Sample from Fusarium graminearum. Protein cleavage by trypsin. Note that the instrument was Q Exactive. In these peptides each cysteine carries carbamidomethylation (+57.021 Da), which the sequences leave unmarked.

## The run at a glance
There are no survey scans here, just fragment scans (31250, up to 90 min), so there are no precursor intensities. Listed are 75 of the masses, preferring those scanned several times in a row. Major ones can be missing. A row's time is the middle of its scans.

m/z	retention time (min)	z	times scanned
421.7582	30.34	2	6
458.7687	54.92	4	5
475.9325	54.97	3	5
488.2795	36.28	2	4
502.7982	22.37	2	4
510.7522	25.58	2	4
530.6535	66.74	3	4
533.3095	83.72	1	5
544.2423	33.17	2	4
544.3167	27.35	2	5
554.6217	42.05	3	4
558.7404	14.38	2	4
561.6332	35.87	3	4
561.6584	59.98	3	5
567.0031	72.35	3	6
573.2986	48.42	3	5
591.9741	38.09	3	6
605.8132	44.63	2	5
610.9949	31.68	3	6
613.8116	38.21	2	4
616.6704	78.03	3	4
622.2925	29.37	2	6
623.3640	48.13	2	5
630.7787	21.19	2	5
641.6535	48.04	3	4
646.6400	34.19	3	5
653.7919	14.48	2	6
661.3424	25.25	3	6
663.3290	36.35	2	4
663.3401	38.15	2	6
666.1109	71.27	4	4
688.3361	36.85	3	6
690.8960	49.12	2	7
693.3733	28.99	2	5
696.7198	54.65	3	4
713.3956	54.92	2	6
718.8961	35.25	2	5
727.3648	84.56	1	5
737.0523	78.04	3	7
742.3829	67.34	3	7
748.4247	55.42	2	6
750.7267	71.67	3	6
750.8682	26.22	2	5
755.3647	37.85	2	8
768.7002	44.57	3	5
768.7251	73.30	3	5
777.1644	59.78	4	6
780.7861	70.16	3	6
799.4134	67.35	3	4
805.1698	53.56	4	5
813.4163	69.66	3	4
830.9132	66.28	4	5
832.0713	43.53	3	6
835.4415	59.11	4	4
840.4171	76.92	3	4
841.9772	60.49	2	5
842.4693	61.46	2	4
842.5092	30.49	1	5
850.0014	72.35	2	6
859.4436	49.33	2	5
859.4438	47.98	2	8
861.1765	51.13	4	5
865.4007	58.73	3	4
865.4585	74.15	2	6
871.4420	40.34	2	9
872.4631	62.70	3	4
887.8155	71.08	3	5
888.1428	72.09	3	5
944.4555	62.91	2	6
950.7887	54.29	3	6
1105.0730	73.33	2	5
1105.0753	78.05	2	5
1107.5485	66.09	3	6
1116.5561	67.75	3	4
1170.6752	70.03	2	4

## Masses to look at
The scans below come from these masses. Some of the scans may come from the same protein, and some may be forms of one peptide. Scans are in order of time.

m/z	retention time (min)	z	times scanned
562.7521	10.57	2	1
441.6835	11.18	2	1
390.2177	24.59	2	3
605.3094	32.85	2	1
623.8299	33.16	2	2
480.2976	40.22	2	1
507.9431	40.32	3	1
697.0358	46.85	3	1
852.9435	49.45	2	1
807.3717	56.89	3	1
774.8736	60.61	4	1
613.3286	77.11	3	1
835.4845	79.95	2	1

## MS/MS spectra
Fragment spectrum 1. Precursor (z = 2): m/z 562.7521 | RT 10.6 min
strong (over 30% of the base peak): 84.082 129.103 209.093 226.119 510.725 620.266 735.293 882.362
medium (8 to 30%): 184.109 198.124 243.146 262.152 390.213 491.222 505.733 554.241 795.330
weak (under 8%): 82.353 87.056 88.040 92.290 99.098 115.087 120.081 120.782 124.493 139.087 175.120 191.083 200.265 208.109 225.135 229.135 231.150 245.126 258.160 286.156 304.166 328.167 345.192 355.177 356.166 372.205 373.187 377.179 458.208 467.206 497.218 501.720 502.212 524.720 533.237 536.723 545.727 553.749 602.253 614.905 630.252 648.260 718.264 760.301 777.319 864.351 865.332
Possible peptides:
#1 NKFDENDRS [high, 99%]
From: NADP-dependent oxidoreductase domain-containing protein (FUG_LOCUS356229, A0A4E9E2L3, Gibberella zeae)
Interpreted peaks: 262.152 y2, 377.179 y3, 491.222 y4, 620.266 y5, 735.293 y6, 882.362 y7, 505.733 y8++, 243.146 b2, 390.213 b3, 88.040 y1-H2O, 245.126 y2-NH3, 602.253 y5-H2O, 718.264 y6-NH3, 864.351 y7-H2O, 865.332 y7-NH3, 497.218 y8-NH3++, 225.135 b2-H2O, 226.119 b2-NH3, 372.205 b3-H2O, 373.187 b3-NH3, 501.720 b8-NH3++, 87.056 a1, 553.749 prec-H2O++, 554.241 prec-NH3++, 84.082 immonium K-NH3, 120.081 immonium F

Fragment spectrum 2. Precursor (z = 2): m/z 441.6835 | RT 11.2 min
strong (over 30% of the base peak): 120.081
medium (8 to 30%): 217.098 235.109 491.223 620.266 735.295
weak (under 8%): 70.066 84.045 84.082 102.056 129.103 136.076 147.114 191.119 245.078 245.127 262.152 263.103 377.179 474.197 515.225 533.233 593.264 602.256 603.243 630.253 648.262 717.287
Against scan 1, this peptide measures about 242.14 Da lighter. The peaks in common include that scan's y2, y3, y4, y5 and y6.
Possible peptides:
#1 FDENDRS [high, 99%]
From: NADP-dependent oxidoreductase domain-containing protein (FUG_LOCUS356229, A0A4E9E2L3, Gibberella zeae)
Interpreted peaks: 262.152 y2, 377.179 y3, 491.223 y4, 620.266 y5, 735.295 y6, 263.103 b2, 245.127 y2-NH3, 474.197 y4-NH3, 602.256 y5-H2O, 603.243 y5-NH3, 717.287 y6-H2O, 235.109 a2, 245.078 internal-DE, 515.225 internal-ENDR, 84.045 immonium E-H2O, 102.056 immonium E, 120.081 immonium F

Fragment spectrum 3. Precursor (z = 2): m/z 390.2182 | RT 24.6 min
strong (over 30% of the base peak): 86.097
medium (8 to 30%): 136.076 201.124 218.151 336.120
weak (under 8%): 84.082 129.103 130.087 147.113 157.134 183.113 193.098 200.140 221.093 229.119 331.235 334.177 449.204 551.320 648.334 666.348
Possible peptides:
#1 LDGYLAK [high, 99%]
From: NADP-dependent oxidoreductase domain-containing protein (FUG_LOCUS356229, A0A4E9E2L3, Gibberella zeae)
Interpreted peaks: 147.113 y1, 218.151 y2, 331.235 y3, 551.320 y5, 666.348 y6, 229.119 b2, 449.204 b4, 129.103 y1-H2O, 130.087 y1-NH3, 200.140 y2-H2O, 648.334 y6-H2O, 201.124 a2, 193.098 internal-GY-CO, 221.093 internal-GY, 334.177 internal-GYL, 336.120 internal-DGY, 84.082 immonium K-NH3, 86.097 immonium L/I, 136.076 immonium Y

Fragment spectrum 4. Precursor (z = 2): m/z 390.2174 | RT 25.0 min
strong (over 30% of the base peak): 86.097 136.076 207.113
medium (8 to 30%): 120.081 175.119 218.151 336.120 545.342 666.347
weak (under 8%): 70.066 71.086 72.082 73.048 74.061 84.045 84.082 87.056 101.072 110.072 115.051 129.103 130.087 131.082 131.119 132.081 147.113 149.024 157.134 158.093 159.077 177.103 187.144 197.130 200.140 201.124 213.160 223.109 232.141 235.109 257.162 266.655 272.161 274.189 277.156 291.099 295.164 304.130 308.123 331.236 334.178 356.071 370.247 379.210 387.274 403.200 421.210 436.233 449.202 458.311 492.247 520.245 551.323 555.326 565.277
The same precursor as scan 3 and at about the same time. Shared peaks include that scan's b4, y1, y2, y3, y5 and y6.
Possible peptides:
#1 LDGYLAK [high, 98%]
From: NADP-dependent oxidoreductase domain-containing protein (FUG_LOCUS356229, A0A4E9E2L3, Gibberella zeae)
Interpreted peaks: 147.113 y1, 218.151 y2, 331.236 y3, 551.323 y5, 666.347 y6, 449.202 b4, 129.103 y1-H2O, 130.087 y1-NH3, 200.140 y2-H2O, 201.124 a2, 421.210 a4, 277.156 internal-YL, 334.178 internal-GYL, 336.120 internal-DGY, 84.082 immonium K-NH3, 86.097 immonium L/I, 136.076 immonium Y

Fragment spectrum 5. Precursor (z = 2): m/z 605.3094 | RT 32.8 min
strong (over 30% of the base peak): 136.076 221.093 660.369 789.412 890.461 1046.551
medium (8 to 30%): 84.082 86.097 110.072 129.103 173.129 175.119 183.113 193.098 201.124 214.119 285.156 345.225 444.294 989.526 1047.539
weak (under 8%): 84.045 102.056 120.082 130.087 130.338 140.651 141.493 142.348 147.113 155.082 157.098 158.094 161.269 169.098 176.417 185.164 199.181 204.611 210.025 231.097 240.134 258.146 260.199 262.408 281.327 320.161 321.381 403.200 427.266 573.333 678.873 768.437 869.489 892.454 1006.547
Possible peptides:
#1 YGVTESEVGLR [high, 99%]
From: NADP-dependent oxidoreductase domain-containing protein (FUG_LOCUS356229, A0A4E9E2L3, Gibberella zeae)
Interpreted peaks: 175.119 y1, 345.225 y3, 444.294 y4, 573.333 y5, 660.369 y6, 789.412 y7, 890.461 y8, 989.526 y9, 1046.551 y10, 221.093 b2, 320.161 b3, 158.094 y1-NH3, 427.266 y4-NH3, 403.200 b4-H2O, 193.098 a2, 129.103 internal-GV-CO, 157.098 internal-GV, 173.129 internal-VT-CO, 183.113 internal-VT-H2O, 201.124 internal-VT, 231.097 internal-TE, 240.134 internal-GVT-H2O, 258.146 internal-GVT, 84.045 immonium E-H2O, 86.097 immonium L/I, 102.056 immonium E, 136.076 immonium Y

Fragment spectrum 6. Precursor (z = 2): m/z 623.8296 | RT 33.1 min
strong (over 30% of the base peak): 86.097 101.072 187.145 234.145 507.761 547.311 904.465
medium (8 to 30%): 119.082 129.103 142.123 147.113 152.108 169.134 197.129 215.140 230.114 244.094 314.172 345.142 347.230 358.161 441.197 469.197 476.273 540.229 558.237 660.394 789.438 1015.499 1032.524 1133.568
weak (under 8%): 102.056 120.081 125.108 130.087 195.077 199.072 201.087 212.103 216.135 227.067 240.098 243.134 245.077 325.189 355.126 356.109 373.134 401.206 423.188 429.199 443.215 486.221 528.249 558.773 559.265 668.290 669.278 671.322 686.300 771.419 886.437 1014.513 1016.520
Possible peptides:
#1 LTQDEIAEISK [high, 99%]
From: NADP-dependent oxidoreductase domain-containing protein (FUG_LOCUS356229, A0A4E9E2L3, Gibberella zeae)
Interpreted peaks: 147.113 y1, 234.145 y2, 347.230 y3, 476.273 y4, 547.311 y5, 660.394 y6, 789.438 y7, 904.465 y8, 1032.524 y9, 1133.568 y10, 215.140 b2, 129.103 y1-H2O, 130.087 y1-NH3, 216.135 y2-H2O, 1014.513 y9-H2O, 1015.499 y9-NH3, 507.761 y9-H2O++, 558.773 y10-NH3++, 197.129 b2-H2O, 325.189 b3-H2O, 441.197 b4-NH3, 187.145 a2, 201.087 internal-AE, 212.103 internal-TQ-H2O, 227.067 internal-DE-H2O, 230.114 internal-TQ, 243.134 internal-EI, 244.094 internal-QD, 245.077 internal-DE, 314.172 internal-EIA, 345.142 internal-TQD, 355.126 internal-QDE-H2O, 358.161 internal-DEI, 373.134 internal-QDE, 401.206 internal-AEIS, 429.199 internal-DEIA, 443.215 internal-EIAE, 486.221 internal-QDEI, 86.097 immonium L/I, 101.072 immonium Q, 102.056 immonium E

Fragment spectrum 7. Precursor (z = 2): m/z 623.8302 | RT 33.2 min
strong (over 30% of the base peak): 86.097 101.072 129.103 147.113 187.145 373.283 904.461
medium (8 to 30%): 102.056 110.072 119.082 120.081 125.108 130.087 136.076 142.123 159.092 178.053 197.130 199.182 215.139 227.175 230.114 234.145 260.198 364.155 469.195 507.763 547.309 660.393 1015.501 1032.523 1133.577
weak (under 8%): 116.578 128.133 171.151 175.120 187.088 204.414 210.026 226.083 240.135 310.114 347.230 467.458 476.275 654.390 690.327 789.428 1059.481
The same precursor as scan 6 and at about the same time. The peaks in common include scan 6's y2, y3, y4, y5, y6, y8, y9 and y10.
Possible peptides:
#1 LTQDEIAEISK [high, 99%]
From: NADP-dependent oxidoreductase domain-containing protein (FUG_LOCUS356229, A0A4E9E2L3, Gibberella zeae)
Interpreted peaks: 147.113 y1, 234.145 y2, 347.230 y3, 476.275 y4, 547.309 y5, 660.393 y6, 904.461 y8, 1032.523 y9, 1133.577 y10, 215.139 b2, 129.103 y1-H2O, 130.087 y1-NH3, 1015.501 y9-NH3, 507.763 y9-H2O++, 197.130 b2-H2O, 187.145 a2, 230.114 internal-TQ, 86.097 immonium L/I, 101.072 immonium Q, 102.056 immonium E

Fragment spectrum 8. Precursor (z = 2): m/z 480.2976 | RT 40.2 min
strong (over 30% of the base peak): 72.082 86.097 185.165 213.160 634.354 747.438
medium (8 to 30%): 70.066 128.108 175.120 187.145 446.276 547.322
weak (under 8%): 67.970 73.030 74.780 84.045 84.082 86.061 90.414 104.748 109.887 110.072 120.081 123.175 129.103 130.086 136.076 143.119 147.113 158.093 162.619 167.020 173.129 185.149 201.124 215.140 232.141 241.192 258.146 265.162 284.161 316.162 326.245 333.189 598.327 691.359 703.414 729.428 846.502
Possible peptides: no peptide assigned

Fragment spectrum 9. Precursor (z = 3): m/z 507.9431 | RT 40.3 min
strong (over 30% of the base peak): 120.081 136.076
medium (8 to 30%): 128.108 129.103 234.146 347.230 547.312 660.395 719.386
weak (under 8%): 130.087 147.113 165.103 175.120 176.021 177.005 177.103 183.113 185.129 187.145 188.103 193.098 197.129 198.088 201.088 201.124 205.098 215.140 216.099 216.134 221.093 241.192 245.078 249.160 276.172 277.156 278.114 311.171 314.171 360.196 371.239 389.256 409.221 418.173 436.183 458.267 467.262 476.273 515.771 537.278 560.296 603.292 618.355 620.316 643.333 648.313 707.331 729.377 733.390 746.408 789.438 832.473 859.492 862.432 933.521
Relative to scan 7, this peptide measures about 275.16 Da heavier. The peaks in common include that scan's y1, y2, y3, y4, y5 and y6.
Possible peptides:
#1 FKLTQDEIAEISK [high, 99%]
From: NADP-dependent oxidoreductase domain-containing protein (FUG_LOCUS356229, A0A4E9E2L3, Gibberella zeae)
Interpreted peaks: 147.113 y1, 234.146 y2, 347.230 y3, 476.273 y4, 547.312 y5, 660.395 y6, 789.438 y7, 276.172 b2, 389.256 b3, 733.390 b6, 862.432 b7, 129.103 y1-H2O, 130.087 y1-NH3, 216.134 y2-H2O, 458.267 y4-H2O, 183.113 internal-IS-H2O, 185.129 internal-IA, 187.145 internal-LT-CO, 197.129 internal-LT-H2O, 201.088 internal-AE, 201.124 internal-IS, 215.140 internal-LT, 245.078 internal-DE, 314.171 internal-EIA, 120.081 immonium F

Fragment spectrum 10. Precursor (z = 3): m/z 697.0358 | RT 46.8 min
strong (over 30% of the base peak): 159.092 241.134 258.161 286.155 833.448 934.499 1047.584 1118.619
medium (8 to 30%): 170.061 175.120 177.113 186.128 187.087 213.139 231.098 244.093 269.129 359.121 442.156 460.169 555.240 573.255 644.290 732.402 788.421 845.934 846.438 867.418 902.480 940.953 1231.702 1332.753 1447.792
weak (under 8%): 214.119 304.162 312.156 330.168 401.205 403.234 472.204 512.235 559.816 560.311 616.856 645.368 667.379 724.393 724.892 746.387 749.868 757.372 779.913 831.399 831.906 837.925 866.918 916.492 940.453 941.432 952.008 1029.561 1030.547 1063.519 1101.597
Possible peptides:
#1 WVIDQDTIALTTSNKVER [high, 99%]
From: NADP-dependent oxidoreductase domain-containing protein (FUG_LOCUS356229, A0A4E9E2L3, Gibberella zeae)
Interpreted peaks: 175.120 y1, 304.162 y2, 403.234 y3, 645.368 y5, 732.402 y6, 833.448 y7, 934.499 y8, 1047.584 y9, 1118.619 y10, 559.816 y10++, 1231.702 y11, 1332.753 y12, 1447.792 y13, 724.393 y13++, 788.421 y14++, 845.934 y15++, 902.480 y16++, 952.008 y17++, 286.155 b2, 916.492 y8-H2O, 1029.561 y9-H2O, 1030.547 y9-NH3, 1101.597 y10-NH3, 779.913 y14-NH3++, 258.161 a2, 244.093 internal-DQ, 312.156 internal-DTI-H2O, 330.168 internal-DTI, 359.121 internal-DQD, 401.205 internal-DTIA, 460.169 internal-DQDT, 472.204 internal-IDQD, 159.092 immonium W, 724.892 y13++ isotope, 846.438 y15++ isotope

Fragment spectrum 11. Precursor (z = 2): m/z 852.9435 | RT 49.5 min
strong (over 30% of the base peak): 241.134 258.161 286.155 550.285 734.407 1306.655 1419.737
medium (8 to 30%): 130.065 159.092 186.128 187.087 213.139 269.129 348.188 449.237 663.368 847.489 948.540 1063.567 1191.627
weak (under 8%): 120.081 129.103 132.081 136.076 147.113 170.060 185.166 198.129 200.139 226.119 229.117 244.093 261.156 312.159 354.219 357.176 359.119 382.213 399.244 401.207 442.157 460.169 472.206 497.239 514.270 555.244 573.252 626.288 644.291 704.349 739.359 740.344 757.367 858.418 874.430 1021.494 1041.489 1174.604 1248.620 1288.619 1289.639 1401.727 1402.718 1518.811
Against scan 10, this peptide measures about 384.21 Da lighter. Recurring here: scan 10's b2. Shifted by that mass: that scan's y5 to 261.156 (y2 here), y6 to 348.188 (y3 here), y7 to 449.237 (y4 here), y8 to 550.285 (y5 here), y9 to 663.368 (y6 here).
Possible peptides:
#1 WVIDQDTIALTTSNK [high, 99%]
From: NADP-dependent oxidoreductase domain-containing protein (FUG_LOCUS356229, A0A4E9E2L3, Gibberella zeae)
Interpreted peaks: 147.113 y1, 261.156 y2, 348.188 y3, 449.237 y4, 550.285 y5, 663.368 y6, 734.407 y7, 847.489 y8, 948.540 y9, 1063.567 y10, 1191.627 y11, 1306.655 y12, 1419.737 y13, 1518.811 y14, 286.155 b2, 399.244 b3, 514.270 b4, 129.103 y1-H2O, 1174.604 y11-NH3, 1401.727 y13-H2O, 1402.718 y13-NH3, 258.161 a2, 229.117 internal-ID, 244.093 internal-DQ, 357.176 internal-IDQ, 359.119 internal-DQD, 401.207 internal-DTIA, 460.169 internal-DQDT, 472.206 internal-IDQD, 159.092 immonium W

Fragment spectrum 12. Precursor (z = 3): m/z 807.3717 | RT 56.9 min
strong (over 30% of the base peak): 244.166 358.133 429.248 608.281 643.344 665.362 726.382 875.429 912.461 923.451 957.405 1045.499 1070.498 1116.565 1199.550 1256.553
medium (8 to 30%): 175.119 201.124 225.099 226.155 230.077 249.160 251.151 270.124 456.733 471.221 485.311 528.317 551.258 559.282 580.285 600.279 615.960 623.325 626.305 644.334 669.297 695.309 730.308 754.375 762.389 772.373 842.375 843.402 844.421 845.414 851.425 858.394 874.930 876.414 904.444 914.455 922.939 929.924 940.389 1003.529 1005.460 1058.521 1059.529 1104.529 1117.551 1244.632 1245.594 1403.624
Possible peptides: unknown

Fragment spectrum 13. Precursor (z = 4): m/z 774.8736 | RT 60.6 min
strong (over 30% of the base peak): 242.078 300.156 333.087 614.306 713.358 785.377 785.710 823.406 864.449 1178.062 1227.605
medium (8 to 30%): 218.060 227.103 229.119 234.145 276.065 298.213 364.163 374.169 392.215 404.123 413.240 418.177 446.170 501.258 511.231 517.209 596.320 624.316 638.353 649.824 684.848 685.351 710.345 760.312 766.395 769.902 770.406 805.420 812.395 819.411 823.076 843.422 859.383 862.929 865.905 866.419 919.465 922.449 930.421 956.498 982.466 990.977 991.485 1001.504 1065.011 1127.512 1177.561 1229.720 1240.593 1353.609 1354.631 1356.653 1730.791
Possible peptides:
#1 GCDIALLPEFHLTSWEPEHPEFVSASK [high, 99%]
From: CN hydrolase domain-containing protein (FUG_LOCUS562512, A0A2H3GXW8, Gibberella zeae)
Interpreted peaks: 234.145 y2, 392.215 y4, 638.353 y6, 864.449 y8, 1001.504 y9, 501.258 y9++, 1227.605 y11, 614.306 y11++, 1356.653 y12, 865.905 y15++, 922.449 y16++, 990.977 y17++, 1177.561 y20++, 785.377 y20+++, 823.076 y21+++, 218.060 b2, 333.087 b3, 446.170 b4, 517.209 b5, 982.466 y17-NH3++, 418.177 a4, 227.103 internal-PE, 229.119 internal-DI, 276.065 internal-CD, 298.213 internal-IAL, 300.156 internal-DIA, 364.163 internal-PEH, 374.169 internal-PEF, 413.240 internal-DIAL, 511.231 internal-PEFH, 624.316 internal-PEFHL, 785.710 y20+++ isotope, 823.406 y21+++ isotope, 991.485 y17++ isotope, 1178.062 y20++ isotope

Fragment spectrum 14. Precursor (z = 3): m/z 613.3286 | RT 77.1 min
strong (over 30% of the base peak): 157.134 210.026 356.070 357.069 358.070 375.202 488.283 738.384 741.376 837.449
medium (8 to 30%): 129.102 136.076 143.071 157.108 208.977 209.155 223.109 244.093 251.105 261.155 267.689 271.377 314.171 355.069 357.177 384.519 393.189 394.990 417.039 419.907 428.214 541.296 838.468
Possible peptides:
#1 AIQDIAELFVSYLNNK [high, 99%]
From: MTHFR SAM-binding regulatory domain-containing protein (FUG_LOCUS187914, A0A2H3FHX8, Gibberella zeae)
Interpreted peaks: 261.155 y2, 375.202 y3, 488.283 y4, 738.384 y6, 837.449 y7, 428.214 b4, 541.296 b5, 741.376 b7, 129.102 y1-H2O, 157.134 a2, 223.109 internal-SY-CO, 244.093 internal-QD, 251.105 internal-SY, 314.171 internal-IAE, 357.177 internal-IQD, 136.076 immonium Y

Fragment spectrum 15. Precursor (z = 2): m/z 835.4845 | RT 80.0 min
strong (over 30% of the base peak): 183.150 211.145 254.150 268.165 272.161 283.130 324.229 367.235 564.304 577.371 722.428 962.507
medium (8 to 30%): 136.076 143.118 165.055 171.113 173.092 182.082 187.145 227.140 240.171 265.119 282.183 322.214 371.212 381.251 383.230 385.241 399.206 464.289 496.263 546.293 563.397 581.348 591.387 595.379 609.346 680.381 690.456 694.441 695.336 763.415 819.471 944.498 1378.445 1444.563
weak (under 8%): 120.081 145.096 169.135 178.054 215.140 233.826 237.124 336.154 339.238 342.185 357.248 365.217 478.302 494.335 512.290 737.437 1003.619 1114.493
Possible peptides:
#1 GITIPILPGIMPIATY [high, 99%]
From: MTHFR SAM-binding regulatory domain-containing protein (FUG_LOCUS187914, A0A2H3FHX8, Gibberella zeae)
Interpreted peaks: 182.082 y1, 283.130 y2, 564.304 y5, 962.507 y9, 171.113 b2, 272.161 b3, 385.241 b4, 595.379 b6, 265.119 y2-H2O, 336.154 y3-H2O, 546.293 y5-H2O, 944.498 y9-H2O, 254.150 b3-H2O, 367.235 b4-H2O, 464.289 b5-H2O, 577.371 b6-H2O, 690.456 b7-H2O, 143.118 a2, 357.248 a4, 145.096 internal-AT-CO, 173.092 internal-AT, 183.150 internal-IP-CO, 187.145 internal-IT-CO, 211.145 internal-IP, 215.140 internal-IT, 268.165 internal-LPG, 282.183 internal-PIA, 324.229 internal-IPI, 342.185 internal-IMP, 381.251 internal-ILPG, 383.230 internal-PIAT, 399.206 internal-PGIM, 478.302 internal-PILPG, 496.263 internal-PGIMP, 591.387 internal-PILPGI, 609.346 internal-PGIMPI, 136.076 immonium Y

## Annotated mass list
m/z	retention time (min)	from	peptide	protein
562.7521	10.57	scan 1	NKFDENDRS	NADP-dependent oxidoreductase domain-containing protein (A0A4E9E2L3)
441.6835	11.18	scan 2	FDENDRS	NADP-dependent oxidoreductase domain-containing protein (A0A4E9E2L3)
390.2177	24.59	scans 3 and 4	LDGYLAK	NADP-dependent oxidoreductase domain-containing protein (A0A4E9E2L3)
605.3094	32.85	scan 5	YGVTESEVGLR	NADP-dependent oxidoreductase domain-containing protein (A0A4E9E2L3)
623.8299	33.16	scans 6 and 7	LTQDEIAEISK	NADP-dependent oxidoreductase domain-containing protein (A0A4E9E2L3)
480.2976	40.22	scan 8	not assigned	-
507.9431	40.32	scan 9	FKLTQDEIAEISK	NADP-dependent oxidoreductase domain-containing protein (A0A4E9E2L3)
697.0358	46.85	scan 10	WVIDQDTIALTTSNKVER	NADP-dependent oxidoreductase domain-containing protein (A0A4E9E2L3)
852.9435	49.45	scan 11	WVIDQDTIALTTSNK	NADP-dependent oxidoreductase domain-containing protein (A0A4E9E2L3)
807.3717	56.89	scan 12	not assigned	-
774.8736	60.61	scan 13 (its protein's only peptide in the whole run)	GCDIALLPEFHLTSWEPEHPEFVSASK	CN hydrolase domain-containing protein (A0A2H3GXW8) (rests on one peptide)
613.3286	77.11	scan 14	AIQDIAELFVSYLNNK	MTHFR SAM-binding regulatory domain-containing protein (A0A2H3FHX8)
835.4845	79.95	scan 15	GITIPILPGIMPIATY	MTHFR SAM-binding regulatory domain-containing protein (A0A2H3FHX8)

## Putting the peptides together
- Scans 1, 2, 3, 4, 5, 6, 7, 9, 10 and 11: 8 peptides of NADP-dependent oxidoreductase domain-containing protein (FUG_LOCUS356229, A0A4E9E2L3, Gibberella zeae). These scans cover residues 230-265, 269-281 and 294-302 of its 302 residues.
- Scans 14 and 15: 2 peptides of MTHFR SAM-binding regulatory domain-containing protein (FUG_LOCUS187914, A0A2H3FHX8, Gibberella zeae). These scans cover residues 203-218 and 381-396 of its 621 residues.